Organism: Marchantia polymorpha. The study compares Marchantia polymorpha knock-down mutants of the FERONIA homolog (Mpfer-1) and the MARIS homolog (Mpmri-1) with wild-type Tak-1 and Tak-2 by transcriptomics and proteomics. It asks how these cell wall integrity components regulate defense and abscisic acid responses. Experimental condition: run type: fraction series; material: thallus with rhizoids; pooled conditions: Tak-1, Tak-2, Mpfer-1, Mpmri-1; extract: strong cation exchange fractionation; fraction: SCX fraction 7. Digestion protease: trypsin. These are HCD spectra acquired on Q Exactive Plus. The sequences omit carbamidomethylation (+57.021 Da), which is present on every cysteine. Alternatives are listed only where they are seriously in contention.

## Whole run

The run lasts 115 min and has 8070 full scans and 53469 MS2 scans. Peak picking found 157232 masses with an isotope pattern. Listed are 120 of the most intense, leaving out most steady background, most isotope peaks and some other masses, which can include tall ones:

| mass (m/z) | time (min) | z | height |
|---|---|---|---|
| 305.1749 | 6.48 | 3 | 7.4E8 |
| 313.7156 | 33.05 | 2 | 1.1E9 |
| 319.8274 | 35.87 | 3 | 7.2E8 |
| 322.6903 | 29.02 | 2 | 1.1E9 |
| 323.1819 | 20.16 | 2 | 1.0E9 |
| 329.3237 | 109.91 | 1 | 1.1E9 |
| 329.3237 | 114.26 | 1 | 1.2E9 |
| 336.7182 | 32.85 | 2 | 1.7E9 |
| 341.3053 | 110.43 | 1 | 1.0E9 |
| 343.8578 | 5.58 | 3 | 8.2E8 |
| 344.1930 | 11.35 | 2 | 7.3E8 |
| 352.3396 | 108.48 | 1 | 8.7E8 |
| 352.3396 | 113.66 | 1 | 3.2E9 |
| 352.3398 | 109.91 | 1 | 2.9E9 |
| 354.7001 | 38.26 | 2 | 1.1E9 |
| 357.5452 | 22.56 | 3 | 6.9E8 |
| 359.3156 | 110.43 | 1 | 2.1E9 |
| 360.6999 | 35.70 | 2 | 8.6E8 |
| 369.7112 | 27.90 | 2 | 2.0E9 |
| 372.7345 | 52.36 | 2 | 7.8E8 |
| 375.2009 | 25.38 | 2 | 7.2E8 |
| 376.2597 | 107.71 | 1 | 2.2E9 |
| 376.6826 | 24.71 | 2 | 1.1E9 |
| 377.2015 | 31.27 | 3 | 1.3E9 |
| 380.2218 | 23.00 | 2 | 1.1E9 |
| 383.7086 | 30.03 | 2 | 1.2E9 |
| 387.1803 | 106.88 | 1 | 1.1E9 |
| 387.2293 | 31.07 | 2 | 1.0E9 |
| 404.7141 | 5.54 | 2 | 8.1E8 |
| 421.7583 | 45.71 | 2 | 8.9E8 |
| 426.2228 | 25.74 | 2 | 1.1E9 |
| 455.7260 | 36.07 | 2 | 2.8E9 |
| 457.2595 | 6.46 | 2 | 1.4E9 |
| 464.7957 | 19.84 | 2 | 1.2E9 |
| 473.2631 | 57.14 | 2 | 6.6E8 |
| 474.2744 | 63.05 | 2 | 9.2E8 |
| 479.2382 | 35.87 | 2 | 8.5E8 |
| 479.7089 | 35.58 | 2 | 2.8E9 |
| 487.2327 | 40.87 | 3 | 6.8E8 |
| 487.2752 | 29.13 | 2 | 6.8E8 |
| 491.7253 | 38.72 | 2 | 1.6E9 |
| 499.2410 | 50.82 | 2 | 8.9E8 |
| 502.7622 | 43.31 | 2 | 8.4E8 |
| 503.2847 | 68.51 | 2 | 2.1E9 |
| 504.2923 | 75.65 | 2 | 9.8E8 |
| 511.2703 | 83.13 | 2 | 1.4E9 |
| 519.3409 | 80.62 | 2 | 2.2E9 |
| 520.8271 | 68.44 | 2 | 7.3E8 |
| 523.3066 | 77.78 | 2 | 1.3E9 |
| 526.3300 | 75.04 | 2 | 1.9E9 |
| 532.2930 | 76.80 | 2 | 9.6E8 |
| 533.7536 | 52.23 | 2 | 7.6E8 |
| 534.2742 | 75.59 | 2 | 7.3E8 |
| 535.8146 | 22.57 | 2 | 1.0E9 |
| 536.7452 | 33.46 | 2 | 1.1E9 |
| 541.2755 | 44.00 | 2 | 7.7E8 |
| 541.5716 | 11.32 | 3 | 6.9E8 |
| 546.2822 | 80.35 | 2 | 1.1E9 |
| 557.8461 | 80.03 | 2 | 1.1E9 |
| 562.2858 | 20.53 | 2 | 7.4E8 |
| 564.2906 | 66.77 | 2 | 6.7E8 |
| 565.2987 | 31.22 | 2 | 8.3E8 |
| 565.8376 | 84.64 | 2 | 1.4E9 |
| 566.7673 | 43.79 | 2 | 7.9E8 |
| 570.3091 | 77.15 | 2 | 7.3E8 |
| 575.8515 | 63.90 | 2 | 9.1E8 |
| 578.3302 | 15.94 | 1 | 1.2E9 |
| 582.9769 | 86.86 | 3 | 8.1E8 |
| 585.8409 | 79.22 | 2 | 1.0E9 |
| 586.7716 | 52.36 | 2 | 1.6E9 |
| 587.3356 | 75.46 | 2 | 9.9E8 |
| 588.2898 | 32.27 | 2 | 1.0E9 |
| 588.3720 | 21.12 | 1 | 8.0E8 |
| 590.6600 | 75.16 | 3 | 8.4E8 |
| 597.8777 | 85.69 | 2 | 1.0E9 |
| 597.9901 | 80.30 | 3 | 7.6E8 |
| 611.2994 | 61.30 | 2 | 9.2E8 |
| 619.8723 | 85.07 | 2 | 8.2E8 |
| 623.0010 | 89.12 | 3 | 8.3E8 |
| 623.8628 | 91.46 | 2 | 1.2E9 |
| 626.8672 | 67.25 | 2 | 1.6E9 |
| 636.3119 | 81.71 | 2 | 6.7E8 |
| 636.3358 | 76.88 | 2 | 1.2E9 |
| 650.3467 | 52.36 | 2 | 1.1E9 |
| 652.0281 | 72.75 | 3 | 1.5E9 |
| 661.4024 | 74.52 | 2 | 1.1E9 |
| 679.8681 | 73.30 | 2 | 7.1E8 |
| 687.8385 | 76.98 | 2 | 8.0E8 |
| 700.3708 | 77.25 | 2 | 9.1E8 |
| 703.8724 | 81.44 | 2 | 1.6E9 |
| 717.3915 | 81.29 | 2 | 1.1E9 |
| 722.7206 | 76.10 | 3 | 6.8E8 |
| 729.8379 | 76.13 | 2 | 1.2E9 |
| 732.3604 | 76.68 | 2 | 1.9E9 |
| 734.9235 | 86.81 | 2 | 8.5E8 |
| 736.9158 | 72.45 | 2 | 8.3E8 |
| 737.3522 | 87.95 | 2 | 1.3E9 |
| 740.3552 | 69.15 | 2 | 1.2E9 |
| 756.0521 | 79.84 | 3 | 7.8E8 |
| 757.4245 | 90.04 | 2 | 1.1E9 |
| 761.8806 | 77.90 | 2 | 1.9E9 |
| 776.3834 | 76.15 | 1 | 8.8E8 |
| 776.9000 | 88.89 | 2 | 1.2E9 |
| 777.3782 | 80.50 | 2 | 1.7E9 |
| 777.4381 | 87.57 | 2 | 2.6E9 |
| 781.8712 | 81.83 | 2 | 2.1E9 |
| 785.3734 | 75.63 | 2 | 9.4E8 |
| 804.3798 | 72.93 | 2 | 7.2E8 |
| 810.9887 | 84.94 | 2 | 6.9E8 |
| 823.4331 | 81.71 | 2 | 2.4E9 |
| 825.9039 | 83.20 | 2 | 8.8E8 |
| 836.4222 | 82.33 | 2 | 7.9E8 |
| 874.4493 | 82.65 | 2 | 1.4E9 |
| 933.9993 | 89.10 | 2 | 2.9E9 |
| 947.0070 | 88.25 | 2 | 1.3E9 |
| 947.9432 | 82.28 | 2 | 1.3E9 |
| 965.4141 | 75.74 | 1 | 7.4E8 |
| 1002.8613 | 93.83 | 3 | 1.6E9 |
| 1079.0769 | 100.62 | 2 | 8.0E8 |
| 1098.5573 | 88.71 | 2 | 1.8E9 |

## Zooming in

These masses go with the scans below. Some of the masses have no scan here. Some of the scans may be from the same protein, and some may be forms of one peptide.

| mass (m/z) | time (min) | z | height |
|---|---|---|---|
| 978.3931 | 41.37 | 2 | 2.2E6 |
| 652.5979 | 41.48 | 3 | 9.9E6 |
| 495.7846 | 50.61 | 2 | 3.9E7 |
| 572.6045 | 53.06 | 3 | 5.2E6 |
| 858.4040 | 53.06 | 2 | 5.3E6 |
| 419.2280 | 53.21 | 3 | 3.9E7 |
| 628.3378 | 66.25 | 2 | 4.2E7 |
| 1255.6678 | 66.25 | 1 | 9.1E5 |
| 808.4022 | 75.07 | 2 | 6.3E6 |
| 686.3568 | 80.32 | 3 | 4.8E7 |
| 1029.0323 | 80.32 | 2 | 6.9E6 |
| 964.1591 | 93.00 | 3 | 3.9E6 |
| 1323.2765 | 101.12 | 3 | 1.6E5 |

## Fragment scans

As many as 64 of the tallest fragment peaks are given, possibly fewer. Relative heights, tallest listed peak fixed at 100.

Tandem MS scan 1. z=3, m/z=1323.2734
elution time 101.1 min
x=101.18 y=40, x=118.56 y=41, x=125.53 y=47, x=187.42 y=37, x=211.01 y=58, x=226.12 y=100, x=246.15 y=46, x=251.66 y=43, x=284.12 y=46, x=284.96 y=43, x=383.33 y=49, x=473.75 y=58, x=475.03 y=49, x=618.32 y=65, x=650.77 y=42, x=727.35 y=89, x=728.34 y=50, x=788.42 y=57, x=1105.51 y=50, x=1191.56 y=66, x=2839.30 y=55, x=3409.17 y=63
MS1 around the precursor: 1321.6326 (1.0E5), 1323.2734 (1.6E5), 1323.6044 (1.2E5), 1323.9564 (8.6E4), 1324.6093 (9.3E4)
What it could be: not identified

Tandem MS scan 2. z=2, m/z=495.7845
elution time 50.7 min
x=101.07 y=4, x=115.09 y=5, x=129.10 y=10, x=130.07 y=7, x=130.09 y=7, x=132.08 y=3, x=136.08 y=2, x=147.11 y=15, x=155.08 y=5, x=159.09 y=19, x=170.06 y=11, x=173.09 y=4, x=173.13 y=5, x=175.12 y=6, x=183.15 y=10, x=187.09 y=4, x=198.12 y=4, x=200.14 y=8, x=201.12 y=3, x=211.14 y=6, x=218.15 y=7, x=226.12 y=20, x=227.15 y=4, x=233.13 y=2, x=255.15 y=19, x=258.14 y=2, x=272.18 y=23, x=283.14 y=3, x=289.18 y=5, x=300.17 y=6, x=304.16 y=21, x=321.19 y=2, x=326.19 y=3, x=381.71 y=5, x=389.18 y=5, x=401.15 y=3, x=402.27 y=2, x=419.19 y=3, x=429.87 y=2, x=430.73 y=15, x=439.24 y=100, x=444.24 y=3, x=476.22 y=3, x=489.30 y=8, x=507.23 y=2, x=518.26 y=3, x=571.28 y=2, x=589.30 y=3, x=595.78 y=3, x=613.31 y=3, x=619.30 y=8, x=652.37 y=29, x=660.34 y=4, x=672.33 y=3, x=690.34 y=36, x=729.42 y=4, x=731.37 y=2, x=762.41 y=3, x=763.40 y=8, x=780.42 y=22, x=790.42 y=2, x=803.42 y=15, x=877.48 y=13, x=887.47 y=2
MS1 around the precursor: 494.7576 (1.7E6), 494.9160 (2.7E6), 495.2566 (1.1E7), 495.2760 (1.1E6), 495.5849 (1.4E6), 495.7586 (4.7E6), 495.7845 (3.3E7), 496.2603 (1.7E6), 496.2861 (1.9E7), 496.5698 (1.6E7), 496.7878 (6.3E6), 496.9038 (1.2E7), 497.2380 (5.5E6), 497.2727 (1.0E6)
What it could be:
* LPQYSLAAK | confident, 99%
Fragment ions: 101.07 = imm(Q), 129.10 = y1-18, 130.09 = y1-17, 136.08 = imm(Y), 147.11 = y1, 183.15 = a2, 198.12 = PQ-28 internal, 201.12 = y2-17, 211.14 = b2, 218.15 = y2, 226.12 = PQ internal, 289.18 = y3, 321.19 = b3-18, 381.71 = y7-18(2+), 389.18 = PQY internal, 402.27 = y4, 430.73 = y8-17(2+), 439.24 = y8(2+), 476.22 = PQYS internal, 489.30 = y5, 571.28 = b5-18, 589.30 = b5, 652.37 = y6, 660.34 = PQYSLA internal, 762.41 = y7-18, 763.40 = y7-17, 780.42 = y7, 877.48 = y8
Looks chimeric with: WLATVDER, 2+, precursor 495.26. Ions: 175.12 = y1, 300.17 = b2, 304.16 = y2, 419.19 = y3, 518.26 = y4, 619.30 = y5, 690.34 = y6, 803.42 = y7

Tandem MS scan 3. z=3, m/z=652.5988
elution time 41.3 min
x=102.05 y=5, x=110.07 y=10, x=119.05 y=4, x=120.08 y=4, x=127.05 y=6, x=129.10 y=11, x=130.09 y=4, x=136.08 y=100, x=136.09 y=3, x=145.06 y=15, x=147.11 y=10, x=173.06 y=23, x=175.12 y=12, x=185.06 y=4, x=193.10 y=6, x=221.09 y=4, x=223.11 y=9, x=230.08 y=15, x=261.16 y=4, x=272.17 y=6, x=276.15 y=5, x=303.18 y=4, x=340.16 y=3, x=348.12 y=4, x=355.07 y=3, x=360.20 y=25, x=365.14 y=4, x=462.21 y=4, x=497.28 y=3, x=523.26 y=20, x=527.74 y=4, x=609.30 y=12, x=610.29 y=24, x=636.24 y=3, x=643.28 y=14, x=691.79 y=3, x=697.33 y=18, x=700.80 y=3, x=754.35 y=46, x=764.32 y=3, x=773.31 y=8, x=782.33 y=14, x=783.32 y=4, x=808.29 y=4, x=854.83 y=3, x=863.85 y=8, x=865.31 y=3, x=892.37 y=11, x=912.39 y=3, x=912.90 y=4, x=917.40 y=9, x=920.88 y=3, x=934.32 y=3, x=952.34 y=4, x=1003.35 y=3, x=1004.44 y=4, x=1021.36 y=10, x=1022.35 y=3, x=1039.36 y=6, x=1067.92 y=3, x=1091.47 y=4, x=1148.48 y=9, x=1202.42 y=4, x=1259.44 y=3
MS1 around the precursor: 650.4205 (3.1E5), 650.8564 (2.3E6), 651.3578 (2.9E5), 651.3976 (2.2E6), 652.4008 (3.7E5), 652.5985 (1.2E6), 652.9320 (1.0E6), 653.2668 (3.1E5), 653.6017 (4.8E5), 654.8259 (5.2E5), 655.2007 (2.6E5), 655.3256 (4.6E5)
What it could be:
* DGGYYDHGSSYGSSYGQR | confident, 99%
Fragment ions: 110.07 = imm(H), 136.08 = imm(Y), 145.06 = a2, 173.06 = b2, 175.12 = y1, 193.10 = GY-28 internal, 221.09 = GY internal, 230.08 = b3, 303.18 = y2, 340.16 = y6-18(2+), 360.20 = y3, 523.26 = y4, 610.29 = y5, 643.28 = y12(2+), 691.79 = y13-18(2+), 697.33 = y6, 700.80 = y13(2+), 754.35 = y7, 773.31 = y14-18(2+), 782.33 = y14(2+), 808.29 = b7, 863.85 = y15(2+), 865.31 = b8, 892.37 = y16(2+), 917.40 = y8, 920.88 = y17(2+), 934.32 = b9-18, 952.34 = b9, 1004.44 = y9, 1021.36 = b10-18, 1039.36 = b10, 1091.47 = y10, 1148.48 = y11, 1202.42 = b11, 1259.44 = b12

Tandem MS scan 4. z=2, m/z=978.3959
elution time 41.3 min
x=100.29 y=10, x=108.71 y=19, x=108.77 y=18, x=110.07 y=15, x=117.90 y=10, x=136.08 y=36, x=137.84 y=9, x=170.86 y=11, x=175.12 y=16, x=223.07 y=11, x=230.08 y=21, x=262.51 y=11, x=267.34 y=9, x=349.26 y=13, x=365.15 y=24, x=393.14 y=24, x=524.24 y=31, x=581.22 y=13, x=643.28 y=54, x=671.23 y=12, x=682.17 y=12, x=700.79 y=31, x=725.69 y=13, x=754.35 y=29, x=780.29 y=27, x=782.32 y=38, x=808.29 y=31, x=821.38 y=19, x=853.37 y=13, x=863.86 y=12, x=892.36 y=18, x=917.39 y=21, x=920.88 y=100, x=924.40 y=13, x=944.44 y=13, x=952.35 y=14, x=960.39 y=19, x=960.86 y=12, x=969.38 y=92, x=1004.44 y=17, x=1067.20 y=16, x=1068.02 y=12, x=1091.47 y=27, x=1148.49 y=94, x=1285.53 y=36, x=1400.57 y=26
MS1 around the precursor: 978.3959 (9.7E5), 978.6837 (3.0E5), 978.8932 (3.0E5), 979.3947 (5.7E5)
The same neutral mass as scan 3, in a different charge state and at about the same time. Shared peaks include that scan's y10, y11, y12(2+), y13(2+), y14(2+), y15(2+), y16(2+) and y17(2+).
What it could be:
* DGGYYDHGSSYGSSYGQR | confident, 99%
Fragment ions: 110.07 = imm(H), 136.08 = imm(Y), 175.12 = y1, 230.08 = b3, 365.15 = a4, 393.14 = b4, 643.28 = y12(2+), 671.23 = b6, 700.79 = y13(2+), 754.35 = y7, 780.29 = a7, 782.32 = y14(2+), 808.29 = b7, 863.86 = y15(2+), 892.36 = y16(2+), 917.39 = y8, 920.88 = y17(2+), 952.35 = b9, 969.38 = precursor-18(2+), 1004.44 = y9, 1091.47 = y10, 1148.49 = y11, 1285.53 = y12, 1400.57 = y13

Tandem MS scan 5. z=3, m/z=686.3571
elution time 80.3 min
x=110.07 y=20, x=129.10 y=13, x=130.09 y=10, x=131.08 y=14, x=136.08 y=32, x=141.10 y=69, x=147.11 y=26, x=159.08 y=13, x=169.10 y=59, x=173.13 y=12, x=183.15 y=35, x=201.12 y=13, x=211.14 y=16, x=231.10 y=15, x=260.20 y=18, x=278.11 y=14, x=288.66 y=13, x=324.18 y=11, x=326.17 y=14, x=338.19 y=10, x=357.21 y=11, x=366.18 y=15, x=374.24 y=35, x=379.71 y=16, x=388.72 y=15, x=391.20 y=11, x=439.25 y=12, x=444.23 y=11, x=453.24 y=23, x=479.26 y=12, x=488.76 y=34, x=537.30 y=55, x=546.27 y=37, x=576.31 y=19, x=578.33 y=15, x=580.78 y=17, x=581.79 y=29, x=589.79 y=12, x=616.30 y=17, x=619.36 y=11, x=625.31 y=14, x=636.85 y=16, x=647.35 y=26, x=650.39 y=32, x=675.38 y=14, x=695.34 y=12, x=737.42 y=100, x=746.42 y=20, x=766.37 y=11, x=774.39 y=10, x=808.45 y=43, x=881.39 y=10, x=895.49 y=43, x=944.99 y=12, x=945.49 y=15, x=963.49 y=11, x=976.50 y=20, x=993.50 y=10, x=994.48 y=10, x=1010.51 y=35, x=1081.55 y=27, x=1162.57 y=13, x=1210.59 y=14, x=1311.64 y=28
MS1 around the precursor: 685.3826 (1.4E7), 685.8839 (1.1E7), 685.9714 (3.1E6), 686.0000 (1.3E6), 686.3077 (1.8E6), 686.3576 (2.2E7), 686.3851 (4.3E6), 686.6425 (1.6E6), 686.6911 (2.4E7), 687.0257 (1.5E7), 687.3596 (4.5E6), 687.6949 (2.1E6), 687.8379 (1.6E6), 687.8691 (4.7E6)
What it could be:
* APIDLHVTEADSASLYNLK | confident, 99%
Fragment ions: 110.07 = imm(H), 129.10 = y1-18, 130.09 = y1-17, 131.08 = SA-28 internal, 136.08 = imm(Y), 141.10 = a2, 147.11 = y1, 159.08 = SA internal, 169.10 = b2, 173.13 = VT-28 internal, 183.15 = PI-28 internal, 201.12 = VT internal, 211.14 = PI internal, 231.10 = TE internal, 260.20 = y2, 278.11 = YN internal, 324.18 = b6(2+), 326.17 = PID internal, 357.21 = y3-17, 366.18 = DLH internal, 374.24 = y3, 391.20 = LYN internal, 439.25 = y8-18(2+), 479.26 = IDLH internal, 488.76 = b9(2+), 537.30 = y4, 576.31 = PIDLH internal, 581.79 = b11(2+), 616.30 = b12-18(2+), 619.36 = a6, 625.31 = b12(2+), 647.35 = b6, 650.39 = y5, 675.38 = PIDLHV internal, 695.34 = b14-18(2+), 737.42 = y6, 746.42 = b7, 774.39 = y14(2+), 808.45 = y7, 895.49 = y8, 944.99 = y17(2+), 945.49 = y17(2+) 13C, 976.50 = b9, 993.50 = y18(2+), 1010.51 = y9, 1081.55 = y10, 1162.57 = b11, 1210.59 = y11, 1311.64 = y12

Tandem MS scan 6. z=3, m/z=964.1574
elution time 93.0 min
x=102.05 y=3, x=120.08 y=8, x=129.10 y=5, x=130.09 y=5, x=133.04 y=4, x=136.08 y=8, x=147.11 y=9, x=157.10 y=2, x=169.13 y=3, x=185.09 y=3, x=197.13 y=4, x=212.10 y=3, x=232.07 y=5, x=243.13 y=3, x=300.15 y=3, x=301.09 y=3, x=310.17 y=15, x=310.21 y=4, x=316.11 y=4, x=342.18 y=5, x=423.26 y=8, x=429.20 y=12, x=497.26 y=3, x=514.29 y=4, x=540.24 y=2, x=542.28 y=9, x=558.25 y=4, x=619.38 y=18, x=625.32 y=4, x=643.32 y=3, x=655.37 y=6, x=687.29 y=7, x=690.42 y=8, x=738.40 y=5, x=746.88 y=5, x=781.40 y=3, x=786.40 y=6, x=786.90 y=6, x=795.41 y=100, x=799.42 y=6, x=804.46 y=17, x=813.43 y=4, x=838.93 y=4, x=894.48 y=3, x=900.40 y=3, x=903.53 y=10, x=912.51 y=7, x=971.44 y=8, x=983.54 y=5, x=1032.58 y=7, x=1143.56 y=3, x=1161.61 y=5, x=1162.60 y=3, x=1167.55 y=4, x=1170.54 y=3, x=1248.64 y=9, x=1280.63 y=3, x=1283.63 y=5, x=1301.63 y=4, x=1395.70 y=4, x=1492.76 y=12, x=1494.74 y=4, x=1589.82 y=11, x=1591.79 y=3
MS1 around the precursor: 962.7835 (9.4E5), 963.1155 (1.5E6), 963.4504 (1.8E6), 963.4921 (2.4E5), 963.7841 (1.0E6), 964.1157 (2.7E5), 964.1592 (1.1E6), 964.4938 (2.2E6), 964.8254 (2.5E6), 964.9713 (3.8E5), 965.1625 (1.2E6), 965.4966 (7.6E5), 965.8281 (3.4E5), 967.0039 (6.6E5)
What it could be:
* IGEELLTGVACASPPFSEEVNAPVLYK | confident, 99%
Fragment ions: 102.05 = imm(E), 120.08 = imm(F), 129.10 = y1-18, 130.09 = y1-17, 133.04 = imm(C(cam)), 136.08 = imm(Y), 147.11 = y1, 157.10 = GV internal, 169.13 = PV-28 internal, 185.09 = SP internal, 197.13 = PV internal, 232.07 = AC internal, 243.13 = EL internal, 300.15 = b3, 310.17 = y2, 310.21 = PVL internal, 316.11 = GEE internal, 342.18 = PPF internal, 423.26 = y3, 429.20 = b4, 514.29 = a5, 542.28 = b5, 558.25 = PPFSE internal, 619.38 = y5, 655.37 = b6, 687.29 = PPFSEE internal, 690.42 = y6, 738.40 = b7-18, 746.88 = y13(2+), 786.40 = y14-18(2+), 786.90 = y14-17(2+), 795.41 = y14(2+), 804.46 = y7, 813.43 = b8, 838.93 = y15(2+), 894.48 = b9-18, 903.53 = y8, 912.51 = b9, 983.54 = b10, 1032.58 = y9, 1143.56 = b11, 1161.61 = y10, 1248.64 = y11, 1283.63 = b13-18, 1301.63 = b13, 1395.70 = y12, 1492.76 = y13, 1589.82 = y14

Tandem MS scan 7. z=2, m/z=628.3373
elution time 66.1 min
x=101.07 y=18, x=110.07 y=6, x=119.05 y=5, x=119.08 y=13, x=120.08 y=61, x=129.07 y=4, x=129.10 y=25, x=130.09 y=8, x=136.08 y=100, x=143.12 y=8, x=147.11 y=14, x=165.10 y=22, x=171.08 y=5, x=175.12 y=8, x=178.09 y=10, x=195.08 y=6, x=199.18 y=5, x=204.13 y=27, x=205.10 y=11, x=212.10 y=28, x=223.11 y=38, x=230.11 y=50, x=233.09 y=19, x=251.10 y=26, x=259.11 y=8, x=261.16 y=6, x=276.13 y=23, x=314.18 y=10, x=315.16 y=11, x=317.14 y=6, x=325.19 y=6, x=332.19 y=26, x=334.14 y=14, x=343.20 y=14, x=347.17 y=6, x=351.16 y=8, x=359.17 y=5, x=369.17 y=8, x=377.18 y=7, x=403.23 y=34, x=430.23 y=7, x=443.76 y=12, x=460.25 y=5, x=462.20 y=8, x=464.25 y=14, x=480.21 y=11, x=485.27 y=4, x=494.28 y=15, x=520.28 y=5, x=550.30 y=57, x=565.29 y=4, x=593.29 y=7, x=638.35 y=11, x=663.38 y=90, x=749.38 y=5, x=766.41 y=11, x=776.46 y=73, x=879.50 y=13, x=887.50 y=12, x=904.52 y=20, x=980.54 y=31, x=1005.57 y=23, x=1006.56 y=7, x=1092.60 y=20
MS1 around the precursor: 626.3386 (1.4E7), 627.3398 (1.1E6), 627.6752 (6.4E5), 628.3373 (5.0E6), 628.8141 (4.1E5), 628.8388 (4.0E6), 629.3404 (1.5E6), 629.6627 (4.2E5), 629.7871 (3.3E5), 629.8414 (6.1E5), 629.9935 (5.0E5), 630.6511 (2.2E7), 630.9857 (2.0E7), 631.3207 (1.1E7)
What it could be:
* YSTQIIFAQGK | confident, 99%
Fragment ions: 101.07 = imm(Q), 120.08 = imm(F), 129.10 = y1-18, 130.09 = y1-17, 136.08 = imm(Y), 147.11 = y1, 204.13 = y2, 212.10 = TQ-18 internal, 223.11 = a2, 230.11 = TQ internal, 233.09 = b2-18, 251.10 = b2, 261.16 = IF internal, 314.18 = y3-18, 315.16 = y3-17, 317.14 = STQ internal, 325.19 = TQI-18 internal, 332.19 = y3, 334.14 = b3-18, 343.20 = TQI internal, 347.17 = FAQ internal, 403.23 = y4, 430.23 = STQI internal, 462.20 = b4-18, 480.21 = b4, 494.28 = y9-18(2+), 550.30 = y5, 565.29 = a5, 593.29 = b5, 663.38 = y6, 776.46 = y7, 887.50 = y8-17, 904.52 = y8, 1005.57 = y9, 1092.60 = y10

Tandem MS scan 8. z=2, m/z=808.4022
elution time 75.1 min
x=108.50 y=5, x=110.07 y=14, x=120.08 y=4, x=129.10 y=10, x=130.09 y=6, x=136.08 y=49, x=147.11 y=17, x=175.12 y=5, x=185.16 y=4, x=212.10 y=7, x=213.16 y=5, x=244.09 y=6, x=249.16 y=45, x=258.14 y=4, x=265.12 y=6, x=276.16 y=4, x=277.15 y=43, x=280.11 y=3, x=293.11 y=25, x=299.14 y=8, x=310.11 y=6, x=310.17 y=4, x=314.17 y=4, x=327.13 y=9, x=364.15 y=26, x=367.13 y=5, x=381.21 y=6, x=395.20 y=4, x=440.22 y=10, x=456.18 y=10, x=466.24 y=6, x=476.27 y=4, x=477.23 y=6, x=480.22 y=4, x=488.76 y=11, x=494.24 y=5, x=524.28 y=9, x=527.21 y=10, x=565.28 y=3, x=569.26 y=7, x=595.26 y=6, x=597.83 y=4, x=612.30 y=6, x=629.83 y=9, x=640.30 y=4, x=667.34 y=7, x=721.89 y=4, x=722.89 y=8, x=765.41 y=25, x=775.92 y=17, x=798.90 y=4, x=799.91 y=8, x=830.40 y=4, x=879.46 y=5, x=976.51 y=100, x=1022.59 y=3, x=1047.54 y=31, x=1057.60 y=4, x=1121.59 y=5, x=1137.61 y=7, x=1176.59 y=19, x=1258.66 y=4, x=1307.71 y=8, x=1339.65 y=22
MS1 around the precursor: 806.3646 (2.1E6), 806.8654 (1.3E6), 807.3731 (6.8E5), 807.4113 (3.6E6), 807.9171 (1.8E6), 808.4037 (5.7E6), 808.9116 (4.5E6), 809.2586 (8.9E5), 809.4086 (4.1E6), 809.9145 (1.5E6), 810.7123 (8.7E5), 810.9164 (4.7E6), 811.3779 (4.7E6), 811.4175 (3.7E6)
What it could be:
* LYYEAPNPSSLAYK | confident, 99%
Fragment ions: 129.10 = y1-18, 130.09 = y1-17, 136.08 = imm(Y), 147.11 = y1, 212.10 = PN internal, 249.16 = a2, 265.12 = YE-28 internal, 277.15 = b2, 293.11 = YE internal, 299.14 = YY-28 internal, 310.17 = y2, 327.13 = YY internal, 364.15 = YEA internal, 381.21 = y3, 440.22 = b3, 456.18 = YYE internal, 488.76 = y9(2+), 524.28 = y10(2+), 527.21 = YYEA internal, 569.26 = b4, 612.30 = a5, 640.30 = b5, 765.41 = y7, 879.46 = y8, 976.51 = y9, 1047.54 = y10, 1176.59 = y11, 1339.65 = y12

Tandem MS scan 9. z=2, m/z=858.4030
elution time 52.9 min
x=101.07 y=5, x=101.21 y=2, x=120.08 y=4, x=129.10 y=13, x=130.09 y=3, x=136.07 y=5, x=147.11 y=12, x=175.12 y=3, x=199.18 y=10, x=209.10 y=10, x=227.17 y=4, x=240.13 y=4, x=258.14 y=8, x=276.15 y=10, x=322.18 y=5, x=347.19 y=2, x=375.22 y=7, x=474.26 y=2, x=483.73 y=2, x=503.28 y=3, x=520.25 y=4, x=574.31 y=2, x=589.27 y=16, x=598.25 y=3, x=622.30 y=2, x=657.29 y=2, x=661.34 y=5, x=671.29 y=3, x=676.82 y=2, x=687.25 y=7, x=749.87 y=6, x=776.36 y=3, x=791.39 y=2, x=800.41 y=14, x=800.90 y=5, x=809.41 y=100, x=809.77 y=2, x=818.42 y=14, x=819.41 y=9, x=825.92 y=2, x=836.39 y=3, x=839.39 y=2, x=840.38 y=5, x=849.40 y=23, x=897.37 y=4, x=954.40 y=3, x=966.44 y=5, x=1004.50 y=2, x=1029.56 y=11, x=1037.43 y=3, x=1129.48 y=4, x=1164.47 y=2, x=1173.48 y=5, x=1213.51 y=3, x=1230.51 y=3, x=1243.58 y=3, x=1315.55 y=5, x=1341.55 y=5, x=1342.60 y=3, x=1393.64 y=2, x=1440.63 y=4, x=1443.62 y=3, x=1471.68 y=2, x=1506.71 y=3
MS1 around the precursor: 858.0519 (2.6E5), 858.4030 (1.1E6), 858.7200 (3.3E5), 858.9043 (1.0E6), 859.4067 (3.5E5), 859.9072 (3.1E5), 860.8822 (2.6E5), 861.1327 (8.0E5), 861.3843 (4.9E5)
What it could be:
* FSERS[+79.9663]PLGTSAQVEK | confident, 99%
Fragment ions: 101.07 = imm(Q), 120.08 = imm(F), 129.10 = y1-18, 130.09 = y1-17, 147.11 = y1, 258.14 = y2-18, 276.15 = y2, 375.22 = y3, 503.28 = y4, 520.25 = b4, 574.31 = y5, 589.27 = b5-98, 598.25 = b11-18(2+), 622.30 = b12-98(2+), 661.34 = y6, 671.29 = b12(2+), 676.82 = y12(2+), 687.25 = b5, 776.36 = b14-18(2+), 809.41 = precursor-98(2+), 819.41 = y8, 849.40 = precursor-18(2+), 897.37 = b7, 954.40 = b8, 1029.56 = y10, 1037.43 = b9-18, 1213.51 = b11, 1243.58 = b12-98, 1341.55 = b12, 1440.63 = b13, 1471.68 = b14-98

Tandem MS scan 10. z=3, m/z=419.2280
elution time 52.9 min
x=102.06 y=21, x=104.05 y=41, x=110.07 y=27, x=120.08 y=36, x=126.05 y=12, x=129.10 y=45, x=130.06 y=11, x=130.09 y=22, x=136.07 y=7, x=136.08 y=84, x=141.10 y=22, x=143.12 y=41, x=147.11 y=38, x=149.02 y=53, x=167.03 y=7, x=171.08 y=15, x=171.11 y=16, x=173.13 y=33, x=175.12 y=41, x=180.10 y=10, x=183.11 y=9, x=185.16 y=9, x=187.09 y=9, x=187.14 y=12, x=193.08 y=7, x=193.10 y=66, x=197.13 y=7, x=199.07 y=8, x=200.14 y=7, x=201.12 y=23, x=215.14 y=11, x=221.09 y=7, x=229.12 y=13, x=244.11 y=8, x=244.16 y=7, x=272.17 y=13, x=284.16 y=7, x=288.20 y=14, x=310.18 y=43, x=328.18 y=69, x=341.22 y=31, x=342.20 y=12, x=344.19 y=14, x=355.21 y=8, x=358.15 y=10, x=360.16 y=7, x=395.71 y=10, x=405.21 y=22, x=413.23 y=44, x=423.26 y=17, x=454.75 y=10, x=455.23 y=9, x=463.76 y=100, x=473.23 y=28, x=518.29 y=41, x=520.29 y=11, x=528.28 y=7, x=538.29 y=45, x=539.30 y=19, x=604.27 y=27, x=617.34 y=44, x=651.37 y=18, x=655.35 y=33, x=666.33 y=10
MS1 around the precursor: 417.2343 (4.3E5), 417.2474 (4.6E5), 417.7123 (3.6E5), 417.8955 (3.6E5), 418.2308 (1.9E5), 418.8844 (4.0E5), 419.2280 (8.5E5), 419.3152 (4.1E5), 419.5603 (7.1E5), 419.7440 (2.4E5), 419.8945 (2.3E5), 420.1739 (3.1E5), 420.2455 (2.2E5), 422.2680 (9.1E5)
What it could be:
* ESITGLHLTER | confident, 99%
Fragment ions: 102.06 = a1, 110.07 = imm(H), 175.12 = y1, 199.07 = b2-18, 328.18 = y5(2+), 405.21 = y3, 413.23 = y7(2+), 454.75 = y8-18(2+), 463.76 = y8(2+), 518.29 = y4, 520.29 = y9(2+), 655.35 = y5
Looks chimeric with: KSGAEMIDLYK, 3+, precursor 418.88. Ions: 147.11 = y1, 310.18 = y2, 344.19 = b4, 423.26 = y3, 473.23 = b5, 538.29 = y4, 604.27 = b6, 651.37 = y5

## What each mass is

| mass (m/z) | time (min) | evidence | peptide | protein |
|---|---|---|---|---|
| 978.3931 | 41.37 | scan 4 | DGGYYDHGSSYGSSYGQR | HMA domain-containing protein (A0AAF6AWH0) |
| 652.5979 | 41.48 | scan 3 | DGGYYDHGSSYGSSYGQR | HMA domain-containing protein (A0AAF6AWH0) |
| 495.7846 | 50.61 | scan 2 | LPQYSLAAK | FAD-binding FR-type domain-containing protein (A0AAF6AT68) |
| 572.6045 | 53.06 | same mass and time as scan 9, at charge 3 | FSERS[+79.9663]PLGTSAQVEK | Uncharacterized protein (A0A176W9S1) |
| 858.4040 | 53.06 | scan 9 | FSERS[+79.9663]PLGTSAQVEK | Uncharacterized protein (A0A176W9S1) |
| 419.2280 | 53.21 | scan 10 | ESITGLHLTER | HMA domain-containing protein (A0AAF6AWH0) |
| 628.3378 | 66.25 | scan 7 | YSTQIIFAQGK | FAD-binding FR-type domain-containing protein (A0AAF6AT68) |
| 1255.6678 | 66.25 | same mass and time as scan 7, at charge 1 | YSTQIIFAQGK | FAD-binding FR-type domain-containing protein (A0AAF6AT68) |
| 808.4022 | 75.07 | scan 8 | LYYEAPNPSSLAYK | FAD-binding FR-type domain-containing protein (A0AAF6AT68) |
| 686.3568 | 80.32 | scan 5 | APIDLHVTEADSASLYNLK | FAD-binding FR-type domain-containing protein (A0AAF6AT68) |
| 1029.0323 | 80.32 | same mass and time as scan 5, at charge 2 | APIDLHVTEADSASLYNLK | FAD-binding FR-type domain-containing protein (A0AAF6AT68) |
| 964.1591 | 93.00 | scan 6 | IGEELLTGVACASPPFSEEVNAPVLYK | FAD-binding FR-type domain-containing protein (A0AAF6AT68) |
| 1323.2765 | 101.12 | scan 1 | unlabelled | - |

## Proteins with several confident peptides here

- Scans 2, 5, 6, 7 and 8: 5 peptides of FAD-binding FR-type domain-containing protein (Mp_1g22640, A0AAF6AT68). These scans cover residues 146-172, 184-211, 237-247 and 276-289 of its 372 residues.
- Scans 3, 4 and 10: 2 peptides of HMA domain-containing protein (Mp_3g01980, A0AAF6AWH0). These scans cover residues 73-83 and 101-118 of its 248 residues.